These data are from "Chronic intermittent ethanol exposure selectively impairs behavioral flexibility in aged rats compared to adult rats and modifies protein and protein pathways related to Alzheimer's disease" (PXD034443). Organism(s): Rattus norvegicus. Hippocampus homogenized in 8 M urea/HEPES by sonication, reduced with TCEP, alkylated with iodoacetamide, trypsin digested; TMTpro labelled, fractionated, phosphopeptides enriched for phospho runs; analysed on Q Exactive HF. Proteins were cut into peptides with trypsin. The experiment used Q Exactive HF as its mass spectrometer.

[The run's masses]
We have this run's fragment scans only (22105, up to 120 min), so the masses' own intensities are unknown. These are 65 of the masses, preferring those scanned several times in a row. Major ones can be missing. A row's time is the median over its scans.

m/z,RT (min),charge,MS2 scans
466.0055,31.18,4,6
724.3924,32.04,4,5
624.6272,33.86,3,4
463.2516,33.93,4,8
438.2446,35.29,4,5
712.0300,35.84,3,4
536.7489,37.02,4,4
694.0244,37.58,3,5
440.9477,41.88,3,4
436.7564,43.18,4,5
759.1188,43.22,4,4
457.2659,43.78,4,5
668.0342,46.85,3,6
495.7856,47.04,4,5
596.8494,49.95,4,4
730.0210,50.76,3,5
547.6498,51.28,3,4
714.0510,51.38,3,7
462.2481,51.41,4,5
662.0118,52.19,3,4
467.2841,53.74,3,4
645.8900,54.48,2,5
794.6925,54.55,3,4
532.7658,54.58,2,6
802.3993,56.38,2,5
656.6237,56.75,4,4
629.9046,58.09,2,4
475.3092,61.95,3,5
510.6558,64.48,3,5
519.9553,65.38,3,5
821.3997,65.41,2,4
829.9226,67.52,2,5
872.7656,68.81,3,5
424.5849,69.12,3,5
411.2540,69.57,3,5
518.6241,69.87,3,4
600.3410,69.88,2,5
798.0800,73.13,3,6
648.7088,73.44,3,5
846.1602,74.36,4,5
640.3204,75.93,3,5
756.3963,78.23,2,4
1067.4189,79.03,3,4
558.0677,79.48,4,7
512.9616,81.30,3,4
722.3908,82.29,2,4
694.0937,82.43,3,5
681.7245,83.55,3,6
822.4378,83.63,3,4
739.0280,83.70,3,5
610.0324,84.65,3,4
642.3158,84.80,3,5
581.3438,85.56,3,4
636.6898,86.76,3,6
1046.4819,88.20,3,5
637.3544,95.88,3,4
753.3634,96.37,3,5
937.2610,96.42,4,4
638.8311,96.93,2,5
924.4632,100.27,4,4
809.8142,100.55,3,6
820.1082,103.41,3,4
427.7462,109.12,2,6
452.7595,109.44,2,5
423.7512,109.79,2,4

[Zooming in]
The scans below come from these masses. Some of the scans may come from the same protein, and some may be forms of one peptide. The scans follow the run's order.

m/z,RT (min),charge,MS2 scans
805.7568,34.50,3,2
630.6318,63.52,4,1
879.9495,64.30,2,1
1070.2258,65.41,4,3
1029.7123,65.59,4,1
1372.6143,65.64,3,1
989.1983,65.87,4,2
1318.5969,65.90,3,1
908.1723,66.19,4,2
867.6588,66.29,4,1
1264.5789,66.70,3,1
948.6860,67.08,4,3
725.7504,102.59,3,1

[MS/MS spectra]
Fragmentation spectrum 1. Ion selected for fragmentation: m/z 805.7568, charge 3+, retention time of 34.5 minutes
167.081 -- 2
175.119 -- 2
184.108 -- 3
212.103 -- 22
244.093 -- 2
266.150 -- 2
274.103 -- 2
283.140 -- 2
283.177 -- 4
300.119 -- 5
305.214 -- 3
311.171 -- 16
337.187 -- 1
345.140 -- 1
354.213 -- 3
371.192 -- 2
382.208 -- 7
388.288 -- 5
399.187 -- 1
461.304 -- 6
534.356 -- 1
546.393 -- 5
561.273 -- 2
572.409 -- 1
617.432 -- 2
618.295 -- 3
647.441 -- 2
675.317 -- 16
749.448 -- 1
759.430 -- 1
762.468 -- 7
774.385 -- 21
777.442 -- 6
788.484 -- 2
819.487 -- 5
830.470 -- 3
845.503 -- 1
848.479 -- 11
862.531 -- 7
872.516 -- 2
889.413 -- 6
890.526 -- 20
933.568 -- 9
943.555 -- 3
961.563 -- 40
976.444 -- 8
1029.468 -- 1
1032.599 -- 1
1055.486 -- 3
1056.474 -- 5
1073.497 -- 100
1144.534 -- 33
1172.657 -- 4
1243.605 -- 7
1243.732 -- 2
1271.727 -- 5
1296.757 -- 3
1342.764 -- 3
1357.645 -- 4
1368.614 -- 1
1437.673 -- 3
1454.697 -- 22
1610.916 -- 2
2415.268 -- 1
Assignment: IK(tmtpro)TDGAAPNVAPSDVGGGGGTNR, probability 99%
Protein: Contactin-1 (Cntn1, Q63198)
Assignments:
175.12: y1
184.11: PN-CO internal
212.10: PN internal
244.09: DGA internal
274.10: TDG internal
283.14: APN internal
300.12: PSD internal
305.21: whole tag
311.17: PNV internal
345.14: TDGA internal
382.21: APNV internal
399.19: PSDV internal
534.36: K(tmtpro)T internal
546.39: b2
561.27: y6
618.30: y7
647.44: b3
675.32: y8
762.47: b4
774.39: y9
819.49: b5
862.53: a6
872.52: b6-H2O
889.41: y10
890.53: b6
933.57: a7
943.56: b7-H2O
961.56: b7
976.44: y11
1055.49: y12-H2O
1056.47: y12-NH3
1073.50: y12
1144.53: y13
1172.66: b9
1243.61: y14
1243.73: a10
1271.73: b10
1342.76: b11
1357.65: y15
1437.67: y16-NH3
1454.70: y16
2415.27: precursor

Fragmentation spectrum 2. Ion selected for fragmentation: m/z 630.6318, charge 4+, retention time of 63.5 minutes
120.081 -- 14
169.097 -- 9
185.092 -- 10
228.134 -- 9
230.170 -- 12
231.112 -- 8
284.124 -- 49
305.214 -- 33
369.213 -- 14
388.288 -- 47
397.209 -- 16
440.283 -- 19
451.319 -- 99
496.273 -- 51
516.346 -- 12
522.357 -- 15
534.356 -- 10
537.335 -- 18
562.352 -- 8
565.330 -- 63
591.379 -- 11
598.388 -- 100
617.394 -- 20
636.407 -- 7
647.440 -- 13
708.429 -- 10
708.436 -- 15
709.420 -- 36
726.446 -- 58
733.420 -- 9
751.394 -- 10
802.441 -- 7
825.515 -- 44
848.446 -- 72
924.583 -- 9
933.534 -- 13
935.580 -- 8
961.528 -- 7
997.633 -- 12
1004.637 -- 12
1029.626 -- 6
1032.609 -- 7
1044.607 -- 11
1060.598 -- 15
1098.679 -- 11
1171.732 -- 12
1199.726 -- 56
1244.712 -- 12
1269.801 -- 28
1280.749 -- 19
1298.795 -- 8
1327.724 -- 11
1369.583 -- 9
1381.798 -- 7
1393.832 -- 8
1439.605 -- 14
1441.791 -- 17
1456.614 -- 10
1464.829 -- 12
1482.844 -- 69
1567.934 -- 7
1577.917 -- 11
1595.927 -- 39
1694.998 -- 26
Assignment: (tmtpro)-TTK(tmtpro)PYPADIVVQFK(tmtpro), probability 99%
Protein: Contactin-1 (Cntn1, Q63198)
Assignments:
120.08: immonium F
169.10: PA internal
228.13: VQ internal
284.12: PAD internal
305.21: whole tag
397.21: PADI internal
451.32: y1
496.27: PADIV internal
516.35: TK(tmtpro)-H2O internal
534.36: TK(tmtpro) internal
598.39: y2
708.44: y3-H2O
709.42: y3-NH3
726.45: y3
825.52: y4
924.58: y5
1171.73: a5
1199.73: b5
1464.83: b8-H2O
1482.84: b8
1567.93: a9
1577.92: b9-H2O
1595.93: b9
1695.00: b10

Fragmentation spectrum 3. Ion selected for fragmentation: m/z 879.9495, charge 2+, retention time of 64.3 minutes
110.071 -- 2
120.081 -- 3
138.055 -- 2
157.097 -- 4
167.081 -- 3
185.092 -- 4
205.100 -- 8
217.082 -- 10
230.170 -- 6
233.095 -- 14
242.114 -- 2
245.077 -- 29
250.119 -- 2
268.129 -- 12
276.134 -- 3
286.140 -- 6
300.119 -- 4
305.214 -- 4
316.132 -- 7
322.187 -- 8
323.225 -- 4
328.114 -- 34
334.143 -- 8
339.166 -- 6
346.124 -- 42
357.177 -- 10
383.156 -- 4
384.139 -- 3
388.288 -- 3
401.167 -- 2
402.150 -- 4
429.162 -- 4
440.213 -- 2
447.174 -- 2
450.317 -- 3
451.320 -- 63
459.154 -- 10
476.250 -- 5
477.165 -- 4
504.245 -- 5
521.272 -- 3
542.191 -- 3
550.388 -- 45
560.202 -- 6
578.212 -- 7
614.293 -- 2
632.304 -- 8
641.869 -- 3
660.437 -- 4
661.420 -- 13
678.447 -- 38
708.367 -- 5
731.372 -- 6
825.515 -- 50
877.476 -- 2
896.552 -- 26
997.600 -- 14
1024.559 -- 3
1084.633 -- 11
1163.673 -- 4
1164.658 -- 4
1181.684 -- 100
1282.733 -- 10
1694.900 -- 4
Assignment: DETMTPSTAFQVK(tmtpro), probability 99%
Protein: Contactin-1 (Cntn1, Q63198)
Assignments:
120.08: immonium F
157.10: PS-CO internal
167.08: PS-H2O internal
185.09: PS internal
205.10: TM-CO internal
217.08: a2
233.10: TM internal
245.08: b2
268.13: TPS-H2O internal
276.13: FQ internal
286.14: TPS internal
305.21: whole tag
316.13: TMT-H2O internal
328.11: b3-H2O
334.14: TMT internal
346.12: b3
357.18: PSTA internal
451.32: y1
459.15: b4-H2O
477.17: b4
504.25: PSTAF internal
550.39: y2
560.20: b5-H2O
578.21: b5
632.30: PSTAFQ internal
641.87: y9^2
660.44: y3-H2O
661.42: y3-NH3
678.45: y3
825.52: y4
896.55: y5
997.60: y6
1084.63: y7
1163.67: y8-H2O
1164.66: y8-NH3
1181.68: y8
1282.73: y9

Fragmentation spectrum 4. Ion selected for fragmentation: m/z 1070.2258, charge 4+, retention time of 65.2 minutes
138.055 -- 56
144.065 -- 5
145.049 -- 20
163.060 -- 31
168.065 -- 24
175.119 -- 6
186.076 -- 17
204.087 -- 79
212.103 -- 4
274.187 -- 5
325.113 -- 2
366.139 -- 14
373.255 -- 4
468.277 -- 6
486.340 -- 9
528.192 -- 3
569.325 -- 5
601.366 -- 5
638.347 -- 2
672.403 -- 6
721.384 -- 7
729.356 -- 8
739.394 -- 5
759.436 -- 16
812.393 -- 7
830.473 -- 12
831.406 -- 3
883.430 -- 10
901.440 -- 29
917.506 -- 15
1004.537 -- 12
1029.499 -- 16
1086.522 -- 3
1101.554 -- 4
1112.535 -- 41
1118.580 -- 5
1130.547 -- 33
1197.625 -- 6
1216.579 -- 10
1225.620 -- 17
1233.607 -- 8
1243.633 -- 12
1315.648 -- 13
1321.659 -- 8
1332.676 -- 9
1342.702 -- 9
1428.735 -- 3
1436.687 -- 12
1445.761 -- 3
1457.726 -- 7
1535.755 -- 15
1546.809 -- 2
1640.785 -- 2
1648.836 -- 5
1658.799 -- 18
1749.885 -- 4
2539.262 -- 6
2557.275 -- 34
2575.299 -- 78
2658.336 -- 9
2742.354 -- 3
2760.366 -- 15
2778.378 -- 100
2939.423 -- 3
Assignment: (tmtpro)-YTC(cam)TAQTIVDN(HexNAc2Hex8)SSASADLVVR, probability 90%
Protein: Contactin-1 (Cntn1, Q63198)
Assignments:
138.06: ox HexNAc fragment
144.07: ox HexNAc fragment
168.07: ox HexNAc-2H2O
175.12: y1
186.08: ox HexNAc-H2O
204.09: ox HexNAc
274.19: y2
366.14: ox HexHexNAc
373.26: y3
468.28: b1
486.34: y4
528.19: ox Hex2HexNAc
569.33: b2
601.37: y5
672.40: y6
729.36: b3
759.44: y7
812.39: b4-H2O
830.47: y8
883.43: b5-H2O
901.44: b5
917.51: y9
1004.54: y10
1029.50: b6
1101.55: y11-NH3
1112.54: b7-H2O
1118.58: y11
1130.55: b7
1216.58: y12-NH3
1225.62: b8-H2O
1233.61: y12
1243.63: b8
1315.65: y13-NH3
1332.68: y13
1342.70: b9
1428.74: y14-NH3
1445.76: y14
1457.73: b10
1546.81: y15
1640.79: b12-H2O
1658.80: b12
2575.30: Y0
2778.38: Y1

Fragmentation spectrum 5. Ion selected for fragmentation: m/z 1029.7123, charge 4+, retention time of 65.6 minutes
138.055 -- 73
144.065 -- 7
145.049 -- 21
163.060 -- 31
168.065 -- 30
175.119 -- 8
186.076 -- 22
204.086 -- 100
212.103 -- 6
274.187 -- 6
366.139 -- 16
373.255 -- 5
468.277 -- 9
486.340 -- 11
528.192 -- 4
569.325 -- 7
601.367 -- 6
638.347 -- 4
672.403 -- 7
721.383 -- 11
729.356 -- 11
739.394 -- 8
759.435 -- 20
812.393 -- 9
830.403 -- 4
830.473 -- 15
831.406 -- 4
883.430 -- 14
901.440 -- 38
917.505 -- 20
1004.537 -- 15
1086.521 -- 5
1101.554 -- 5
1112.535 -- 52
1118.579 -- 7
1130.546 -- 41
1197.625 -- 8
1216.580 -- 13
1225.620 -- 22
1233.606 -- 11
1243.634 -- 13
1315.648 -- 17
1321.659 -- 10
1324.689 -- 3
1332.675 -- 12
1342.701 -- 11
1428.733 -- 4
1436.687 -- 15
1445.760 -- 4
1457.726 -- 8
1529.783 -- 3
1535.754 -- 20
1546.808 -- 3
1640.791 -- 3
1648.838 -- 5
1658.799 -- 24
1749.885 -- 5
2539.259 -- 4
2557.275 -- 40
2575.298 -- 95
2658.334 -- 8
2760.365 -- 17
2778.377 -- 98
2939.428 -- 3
Assignment: (tmtpro)-YTC(cam)TAQTIVDN(HexNAc2Hex7)SSASADLVVR, probability 90%
Protein: Contactin-1 (Cntn1, Q63198)
Assignments:
138.06: ox HexNAc fragment
144.07: ox HexNAc fragment
168.07: ox HexNAc-2H2O
175.12: y1
186.08: ox HexNAc-H2O
204.09: ox HexNAc
274.19: y2
366.14: ox HexHexNAc
373.26: y3
468.28: b1
486.34: y4
528.19: ox Hex2HexNAc
569.33: b2
601.37: y5
672.40: y6
729.36: b3
759.44: y7
812.39: b4-H2O
830.40: b4
830.47: y8
883.43: b5-H2O
901.44: b5
917.51: y9
1004.54: y10
1101.55: y11-NH3
1112.54: b7-H2O
1118.58: y11
1130.55: b7
1216.58: y12-NH3
1225.62: b8-H2O
1233.61: y12
1243.63: b8
1315.65: y13-NH3
1324.69: b9-H2O
1332.68: y13
1342.70: b9
1428.73: y14-NH3
1445.76: y14
1457.73: b10
1529.78: y15-NH3
1546.81: y15
1640.79: b12-H2O
1658.80: b12
2575.30: Y0
2778.38: Y1

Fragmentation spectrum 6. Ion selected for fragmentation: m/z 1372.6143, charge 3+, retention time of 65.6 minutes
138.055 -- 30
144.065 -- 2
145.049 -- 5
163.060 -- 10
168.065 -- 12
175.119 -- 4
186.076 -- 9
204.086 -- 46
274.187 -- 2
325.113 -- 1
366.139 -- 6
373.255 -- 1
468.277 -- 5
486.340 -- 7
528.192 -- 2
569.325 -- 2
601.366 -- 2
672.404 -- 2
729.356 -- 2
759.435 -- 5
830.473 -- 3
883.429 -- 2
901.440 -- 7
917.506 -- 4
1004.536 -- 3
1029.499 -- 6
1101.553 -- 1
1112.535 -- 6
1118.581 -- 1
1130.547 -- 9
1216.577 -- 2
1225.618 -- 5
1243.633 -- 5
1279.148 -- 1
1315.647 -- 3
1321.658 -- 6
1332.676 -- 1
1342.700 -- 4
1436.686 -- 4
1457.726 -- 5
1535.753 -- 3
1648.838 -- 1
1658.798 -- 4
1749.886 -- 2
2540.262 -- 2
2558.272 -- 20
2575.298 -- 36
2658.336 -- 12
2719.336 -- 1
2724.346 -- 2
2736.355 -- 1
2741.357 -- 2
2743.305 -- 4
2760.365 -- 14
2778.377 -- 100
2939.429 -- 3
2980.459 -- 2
Assignment: (tmtpro)-YTC(cam)TAQTIVDN(HexNAc2Hex7)SSASADLVVR, probability 90%
Protein: Contactin-1 (Cntn1, Q63198)
Assignments:
138.06: ox HexNAc fragment
144.07: ox HexNAc fragment
168.07: ox HexNAc-2H2O
175.12: y1
186.08: ox HexNAc-H2O
204.09: ox HexNAc
274.19: y2
366.14: ox HexHexNAc
373.26: y3
468.28: b1
486.34: y4
528.19: ox Hex2HexNAc
569.33: b2
601.37: y5
672.40: y6
729.36: b3
759.44: y7
830.47: y8
883.43: b5-H2O
901.44: b5
917.51: y9
1004.54: y10
1029.50: b6
1101.55: y11-NH3
1112.54: b7-H2O
1118.58: y11
1130.55: b7
1216.58: y12-NH3
1225.62: b8-H2O
1243.63: b8
1315.65: y13-NH3
1332.68: y13
1342.70: b9
1457.73: b10
1658.80: b12
2575.30: Y0
2778.38: Y1

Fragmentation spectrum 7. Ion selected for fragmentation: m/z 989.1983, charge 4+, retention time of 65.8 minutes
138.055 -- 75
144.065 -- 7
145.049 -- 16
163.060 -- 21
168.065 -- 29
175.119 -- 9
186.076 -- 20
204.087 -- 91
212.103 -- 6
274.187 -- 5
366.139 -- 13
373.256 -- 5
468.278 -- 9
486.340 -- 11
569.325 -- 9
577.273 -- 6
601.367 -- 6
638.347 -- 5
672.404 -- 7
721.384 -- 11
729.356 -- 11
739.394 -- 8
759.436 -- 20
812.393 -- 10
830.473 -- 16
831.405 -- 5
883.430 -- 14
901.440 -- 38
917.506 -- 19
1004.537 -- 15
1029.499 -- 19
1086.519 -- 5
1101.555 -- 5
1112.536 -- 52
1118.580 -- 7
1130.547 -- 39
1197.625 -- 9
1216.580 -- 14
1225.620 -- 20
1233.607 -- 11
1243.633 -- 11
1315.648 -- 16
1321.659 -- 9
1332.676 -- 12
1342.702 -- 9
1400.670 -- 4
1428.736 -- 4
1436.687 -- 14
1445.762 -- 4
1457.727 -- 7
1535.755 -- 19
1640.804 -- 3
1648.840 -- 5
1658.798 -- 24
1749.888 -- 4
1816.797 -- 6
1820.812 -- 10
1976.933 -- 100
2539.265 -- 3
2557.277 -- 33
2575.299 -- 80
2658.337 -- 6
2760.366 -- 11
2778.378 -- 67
Assignment: (tmtpro)-YTC(cam)TAQTIVDN(HexNAc2Hex6)SSASADLVVR, probability 90%
Protein: Contactin-1 (Cntn1, Q63198)
Assignments:
138.06: ox HexNAc fragment
144.07: ox HexNAc fragment
168.07: ox HexNAc-2H2O
175.12: y1
186.08: ox HexNAc-H2O
204.09: ox HexNAc
274.19: y2
366.14: ox HexHexNAc
373.26: y3
468.28: b1
486.34: y4
569.33: b2
601.37: y5
672.40: y6
729.36: b3
759.44: y7
812.39: b4-H2O
830.47: y8
883.43: b5-H2O
901.44: b5
917.51: y9
1004.54: y10
1029.50: b6
1101.56: y11-NH3
1112.54: b7-H2O
1118.58: y11
1130.55: b7
1216.58: y12-NH3
1225.62: b8-H2O
1233.61: y12
1243.63: b8
1315.65: y13-NH3
1332.68: y13
1342.70: b9
1428.74: y14-NH3
1445.76: y14
1457.73: b10
1640.80: b12-H2O
1658.80: b12
2575.30: Y0
2778.38: Y1

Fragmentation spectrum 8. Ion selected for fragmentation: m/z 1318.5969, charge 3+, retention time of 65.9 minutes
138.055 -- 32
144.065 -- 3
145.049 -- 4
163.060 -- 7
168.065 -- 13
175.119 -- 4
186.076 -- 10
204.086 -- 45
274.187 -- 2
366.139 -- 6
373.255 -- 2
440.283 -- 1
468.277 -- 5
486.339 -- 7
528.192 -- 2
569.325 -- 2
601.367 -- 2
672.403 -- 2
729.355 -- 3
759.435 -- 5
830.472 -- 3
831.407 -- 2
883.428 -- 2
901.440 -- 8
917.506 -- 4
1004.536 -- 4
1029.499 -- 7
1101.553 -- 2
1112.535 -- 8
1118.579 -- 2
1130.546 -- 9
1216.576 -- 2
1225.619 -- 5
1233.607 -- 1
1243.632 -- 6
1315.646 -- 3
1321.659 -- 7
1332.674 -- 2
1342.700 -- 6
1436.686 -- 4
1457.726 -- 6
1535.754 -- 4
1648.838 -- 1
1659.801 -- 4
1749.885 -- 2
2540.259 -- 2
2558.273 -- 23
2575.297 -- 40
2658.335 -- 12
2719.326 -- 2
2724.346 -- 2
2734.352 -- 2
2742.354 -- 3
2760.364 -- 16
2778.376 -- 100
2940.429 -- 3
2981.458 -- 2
Assignment: (tmtpro)-YTC(cam)TAQTIVDN(HexNAc2Hex6)SSASADLVVR, probability 90%
Protein: Contactin-1 (Cntn1, Q63198)
Assignments:
138.06: ox HexNAc fragment
144.07: ox HexNAc fragment
168.07: ox HexNAc-2H2O
175.12: y1
186.08: ox HexNAc-H2O
204.09: ox HexNAc
274.19: y2
366.14: ox HexHexNAc
373.26: y3
440.28: a1
468.28: b1
486.34: y4
528.19: ox Hex2HexNAc
569.33: b2
601.37: y5
672.40: y6
729.36: b3
759.44: y7
830.47: y8
883.43: b5-H2O
901.44: b5
917.51: y9
1004.54: y10
1029.50: b6
1101.55: y11-NH3
1112.54: b7-H2O
1118.58: y11
1130.55: b7
1216.58: y12-NH3
1225.62: b8-H2O
1233.61: y12
1243.63: b8
1315.65: y13-NH3
1332.67: y13
1342.70: b9
1457.73: b10
2575.30: Y0
2778.38: Y1
2981.46: Y2

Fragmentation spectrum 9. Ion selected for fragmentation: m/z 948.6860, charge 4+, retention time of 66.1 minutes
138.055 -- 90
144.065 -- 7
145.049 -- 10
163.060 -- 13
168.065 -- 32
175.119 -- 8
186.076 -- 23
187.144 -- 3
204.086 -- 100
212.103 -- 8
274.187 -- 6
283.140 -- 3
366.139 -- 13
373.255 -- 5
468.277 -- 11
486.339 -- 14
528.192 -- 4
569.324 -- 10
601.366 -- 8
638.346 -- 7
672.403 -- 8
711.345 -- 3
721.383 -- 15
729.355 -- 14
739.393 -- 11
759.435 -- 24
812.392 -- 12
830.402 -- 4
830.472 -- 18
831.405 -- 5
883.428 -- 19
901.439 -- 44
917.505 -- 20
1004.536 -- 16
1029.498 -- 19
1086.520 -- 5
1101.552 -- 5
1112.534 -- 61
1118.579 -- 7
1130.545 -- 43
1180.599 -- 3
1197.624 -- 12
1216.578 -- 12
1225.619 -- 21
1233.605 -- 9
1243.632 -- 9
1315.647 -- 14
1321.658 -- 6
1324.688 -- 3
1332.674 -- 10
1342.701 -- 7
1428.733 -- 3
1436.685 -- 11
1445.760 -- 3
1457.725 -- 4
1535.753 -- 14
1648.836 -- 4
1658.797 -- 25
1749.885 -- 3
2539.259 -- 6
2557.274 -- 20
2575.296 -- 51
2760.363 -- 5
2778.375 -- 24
Assignment: (tmtpro)-YTC(cam)TAQTIVDN(HexNAc2Hex5)SSASADLVVR, probability 90%
Protein: Contactin-1 (Cntn1, Q63198)
Assignments:
138.06: ox HexNAc fragment
144.07: ox HexNAc fragment
168.07: ox HexNAc-2H2O
175.12: y1
186.08: ox HexNAc-H2O
204.09: ox HexNAc
274.19: y2
366.14: ox HexHexNAc
373.26: y3
468.28: b1
486.34: y4
528.19: ox Hex2HexNAc
569.32: b2
601.37: y5
672.40: y6
711.35: b3-H2O
729.36: b3
759.44: y7
812.39: b4-H2O
830.40: b4
830.47: y8
883.43: b5-H2O
901.44: b5
917.51: y9
1004.54: y10
1029.50: b6
1101.55: y11-NH3
1112.53: b7-H2O
1118.58: y11
1130.55: b7
1216.58: y12-NH3
1225.62: b8-H2O
1233.61: y12
1243.63: b8
1315.65: y13-NH3
1324.69: b9-H2O
1332.67: y13
1342.70: b9
1428.73: y14-NH3
1445.76: y14
1457.73: b10
1658.80: b12
2575.30: Y0
2778.38: Y1

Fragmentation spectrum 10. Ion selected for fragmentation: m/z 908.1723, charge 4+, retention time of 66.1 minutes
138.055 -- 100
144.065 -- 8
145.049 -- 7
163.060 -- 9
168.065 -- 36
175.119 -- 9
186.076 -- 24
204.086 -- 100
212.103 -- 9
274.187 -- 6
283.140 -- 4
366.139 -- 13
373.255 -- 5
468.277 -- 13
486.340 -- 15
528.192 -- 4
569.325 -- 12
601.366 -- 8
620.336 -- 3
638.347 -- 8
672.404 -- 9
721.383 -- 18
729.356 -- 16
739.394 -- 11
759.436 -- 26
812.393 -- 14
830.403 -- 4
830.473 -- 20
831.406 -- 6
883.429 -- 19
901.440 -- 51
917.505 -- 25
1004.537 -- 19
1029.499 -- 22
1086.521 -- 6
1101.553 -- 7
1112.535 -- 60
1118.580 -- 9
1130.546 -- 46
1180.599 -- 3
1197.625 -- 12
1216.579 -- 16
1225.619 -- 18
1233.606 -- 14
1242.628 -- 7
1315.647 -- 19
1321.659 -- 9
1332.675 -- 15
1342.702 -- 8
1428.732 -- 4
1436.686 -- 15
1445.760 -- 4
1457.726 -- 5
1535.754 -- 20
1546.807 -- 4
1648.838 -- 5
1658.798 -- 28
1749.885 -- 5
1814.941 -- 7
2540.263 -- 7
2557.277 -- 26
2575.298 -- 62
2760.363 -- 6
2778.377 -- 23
Assignment: (tmtpro)-YTC(cam)TAQTIVDN(HexNAc2Hex4)SSASADLVVR, probability 90%
Protein: Contactin-1 (Cntn1, Q63198)
Assignments:
138.06: ox HexNAc fragment
144.07: ox HexNAc fragment
168.07: ox HexNAc-2H2O
175.12: y1
186.08: ox HexNAc-H2O
204.09: ox HexNAc
274.19: y2
366.14: ox HexHexNAc
373.26: y3
468.28: b1
486.34: y4
528.19: ox Hex2HexNAc
569.33: b2
601.37: y5
672.40: y6
729.36: b3
759.44: y7
812.39: b4-H2O
830.40: b4
830.47: y8
883.43: b5-H2O
901.44: b5
917.51: y9
1004.54: y10
1029.50: b6
1101.55: y11-NH3
1112.54: b7-H2O
1118.58: y11
1130.55: b7
1216.58: y12-NH3
1225.62: b8-H2O
1233.61: y12
1315.65: y13-NH3
1332.68: y13
1342.70: b9
1428.73: y14-NH3
1445.76: y14
1457.73: b10
1546.81: y15
1658.80: b12
2575.30: Y0
2778.38: Y1

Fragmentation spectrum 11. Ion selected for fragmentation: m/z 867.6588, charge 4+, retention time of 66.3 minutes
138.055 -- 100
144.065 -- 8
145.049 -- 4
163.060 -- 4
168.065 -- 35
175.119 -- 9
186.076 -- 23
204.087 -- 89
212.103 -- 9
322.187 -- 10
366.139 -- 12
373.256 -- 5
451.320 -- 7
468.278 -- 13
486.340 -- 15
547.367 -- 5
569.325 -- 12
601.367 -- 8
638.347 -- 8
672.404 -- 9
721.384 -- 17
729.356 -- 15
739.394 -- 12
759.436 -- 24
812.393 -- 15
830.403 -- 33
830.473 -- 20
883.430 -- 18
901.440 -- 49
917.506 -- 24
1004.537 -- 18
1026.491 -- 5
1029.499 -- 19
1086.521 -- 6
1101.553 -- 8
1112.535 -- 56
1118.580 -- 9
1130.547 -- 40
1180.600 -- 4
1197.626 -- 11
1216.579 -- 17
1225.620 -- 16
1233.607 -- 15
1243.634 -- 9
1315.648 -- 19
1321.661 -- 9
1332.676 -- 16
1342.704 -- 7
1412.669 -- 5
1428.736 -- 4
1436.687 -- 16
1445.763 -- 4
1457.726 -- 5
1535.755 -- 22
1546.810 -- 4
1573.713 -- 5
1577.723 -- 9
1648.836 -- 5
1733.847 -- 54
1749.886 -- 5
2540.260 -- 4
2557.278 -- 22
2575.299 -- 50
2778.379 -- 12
Assignment: (tmtpro)-YTC(cam)TAQTIVDN(HexNAc2Hex3)SSASADLVVR, probability 90%
Protein: Contactin-1 (Cntn1, Q63198)
Assignments:
138.06: ox HexNAc fragment
144.07: ox HexNAc fragment
168.07: ox HexNAc-2H2O
175.12: y1
186.08: ox HexNAc-H2O
204.09: ox HexNAc
366.14: ox HexHexNAc
373.26: y3
468.28: b1
486.34: y4
569.33: b2
601.37: y5
672.40: y6
729.36: b3
759.44: y7
812.39: b4-H2O
830.40: b4
830.47: y8
883.43: b5-H2O
901.44: b5
917.51: y9
1004.54: y10
1029.50: b6
1101.55: y11-NH3
1112.54: b7-H2O
1118.58: y11
1130.55: b7
1216.58: y12-NH3
1225.62: b8-H2O
1233.61: y12
1243.63: b8
1315.65: y13-NH3
1332.68: y13
1342.70: b9
1428.74: y14-NH3
1445.76: y14
1457.73: b10
1546.81: y15
2575.30: Y0
2778.38: Y1

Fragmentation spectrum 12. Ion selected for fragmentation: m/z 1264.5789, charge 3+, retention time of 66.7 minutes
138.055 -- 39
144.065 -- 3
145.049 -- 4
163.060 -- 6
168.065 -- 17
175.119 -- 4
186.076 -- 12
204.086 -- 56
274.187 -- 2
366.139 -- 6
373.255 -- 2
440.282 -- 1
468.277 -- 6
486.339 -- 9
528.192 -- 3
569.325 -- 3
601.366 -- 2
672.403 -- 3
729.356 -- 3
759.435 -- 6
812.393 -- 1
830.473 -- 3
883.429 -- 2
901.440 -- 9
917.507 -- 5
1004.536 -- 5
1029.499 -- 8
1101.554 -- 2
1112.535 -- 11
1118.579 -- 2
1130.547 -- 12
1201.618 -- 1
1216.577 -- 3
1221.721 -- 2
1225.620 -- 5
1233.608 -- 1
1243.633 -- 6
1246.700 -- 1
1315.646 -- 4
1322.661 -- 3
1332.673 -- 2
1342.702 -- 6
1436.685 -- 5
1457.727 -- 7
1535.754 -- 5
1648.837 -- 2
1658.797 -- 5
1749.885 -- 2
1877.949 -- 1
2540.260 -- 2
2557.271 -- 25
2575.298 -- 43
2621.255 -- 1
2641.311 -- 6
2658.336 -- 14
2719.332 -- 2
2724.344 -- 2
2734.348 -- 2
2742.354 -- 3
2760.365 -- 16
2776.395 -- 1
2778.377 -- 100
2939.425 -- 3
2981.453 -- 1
Assignment: (tmtpro)-YTC(cam)TAQTIVDN(HexNAc2Hex5)SSASADLVVR, probability 90%
Protein: Contactin-1 (Cntn1, Q63198)
Assignments:
138.06: ox HexNAc fragment
144.07: ox HexNAc fragment
168.07: ox HexNAc-2H2O
175.12: y1
186.08: ox HexNAc-H2O
204.09: ox HexNAc
274.19: y2
366.14: ox HexHexNAc
373.26: y3
440.28: a1
468.28: b1
486.34: y4
528.19: ox Hex2HexNAc
569.33: b2
601.37: y5
672.40: y6
729.36: b3
759.44: y7
812.39: b4-H2O
830.47: y8
883.43: b5-H2O
901.44: b5
917.51: y9
1004.54: y10
1029.50: b6
1101.55: y11-NH3
1112.54: b7-H2O
1118.58: y11
1130.55: b7
1216.58: y12-NH3
1225.62: b8-H2O
1233.61: y12
1243.63: b8
1315.65: y13-NH3
1332.67: y13
1342.70: b9
1457.73: b10
1658.80: b12
2575.30: Y0
2778.38: Y1
2981.45: Y2

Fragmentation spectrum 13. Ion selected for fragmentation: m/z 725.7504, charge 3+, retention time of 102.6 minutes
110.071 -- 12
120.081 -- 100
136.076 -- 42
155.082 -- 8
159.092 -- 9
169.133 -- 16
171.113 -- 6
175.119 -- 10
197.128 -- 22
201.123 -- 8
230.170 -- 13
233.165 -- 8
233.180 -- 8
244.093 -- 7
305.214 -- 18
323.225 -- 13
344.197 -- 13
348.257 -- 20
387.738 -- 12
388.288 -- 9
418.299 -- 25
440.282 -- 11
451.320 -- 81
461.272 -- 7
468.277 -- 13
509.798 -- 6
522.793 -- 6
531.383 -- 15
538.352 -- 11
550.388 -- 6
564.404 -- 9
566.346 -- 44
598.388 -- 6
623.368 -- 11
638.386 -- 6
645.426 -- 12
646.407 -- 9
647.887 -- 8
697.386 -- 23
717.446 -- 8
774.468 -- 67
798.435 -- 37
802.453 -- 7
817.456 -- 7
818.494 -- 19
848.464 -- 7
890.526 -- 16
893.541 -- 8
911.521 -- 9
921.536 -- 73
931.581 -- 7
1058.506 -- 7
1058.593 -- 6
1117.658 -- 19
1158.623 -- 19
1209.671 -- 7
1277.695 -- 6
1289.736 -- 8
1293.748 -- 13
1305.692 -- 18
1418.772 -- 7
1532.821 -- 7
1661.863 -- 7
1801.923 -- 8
Assignment: (tmtpro)-LLNEFPVFITMDK(tmtpro), probability 99%
Protein: Contactin-1 (Cntn1, Q63198)
Assignments:
120.08: immonium F
169.13: PV-CO internal
197.13: PV internal
244.09: NE internal
305.21: whole tag
344.20: FPV internal
418.30: b1
451.32: y1
531.38: b2
566.35: y2
645.43: b3
697.39: y3
774.47: b4
798.44: y4
893.54: a5
911.52: y5
921.54: b5
1058.59: y6
1117.66: b7

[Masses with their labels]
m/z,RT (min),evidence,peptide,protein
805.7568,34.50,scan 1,IK(tmtpro)TDGAAPNVAPSDVGGGGGTNR,Cntn1
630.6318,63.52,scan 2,(tmtpro)-TTK(tmtpro)PYPADIVVQFK(tmtpro),Cntn1
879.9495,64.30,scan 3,DETMTPSTAFQVK(tmtpro),Cntn1
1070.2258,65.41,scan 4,(tmtpro)-YTC(cam)TAQTIVDN(HexNAc2Hex8)SSASADLVVR,Cntn1
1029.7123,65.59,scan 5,(tmtpro)-YTC(cam)TAQTIVDN(HexNAc2Hex7)SSASADLVVR,Cntn1
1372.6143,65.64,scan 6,(tmtpro)-YTC(cam)TAQTIVDN(HexNAc2Hex7)SSASADLVVR,Cntn1
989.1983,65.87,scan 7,(tmtpro)-YTC(cam)TAQTIVDN(HexNAc2Hex6)SSASADLVVR,Cntn1
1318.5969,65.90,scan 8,(tmtpro)-YTC(cam)TAQTIVDN(HexNAc2Hex6)SSASADLVVR,Cntn1
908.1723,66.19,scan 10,(tmtpro)-YTC(cam)TAQTIVDN(HexNAc2Hex4)SSASADLVVR,Cntn1
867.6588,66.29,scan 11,(tmtpro)-YTC(cam)TAQTIVDN(HexNAc2Hex3)SSASADLVVR,Cntn1
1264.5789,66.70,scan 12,(tmtpro)-YTC(cam)TAQTIVDN(HexNAc2Hex5)SSASADLVVR,Cntn1
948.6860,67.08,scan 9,(tmtpro)-YTC(cam)TAQTIVDN(HexNAc2Hex5)SSASADLVVR,Cntn1
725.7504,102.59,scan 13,(tmtpro)-LLNEFPVFITMDK(tmtpro),Cntn1

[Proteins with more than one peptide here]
- Scans 1, 2, 3, 4, 5, 6, 7, 8, 9, 10, 11, 12 and 13: 5 peptides of Contactin-1 (Cntn1, Q63198). These scans cover residues 173-185, 236-249, 583-603, 701-723 and 773-785 of its 1021 residues.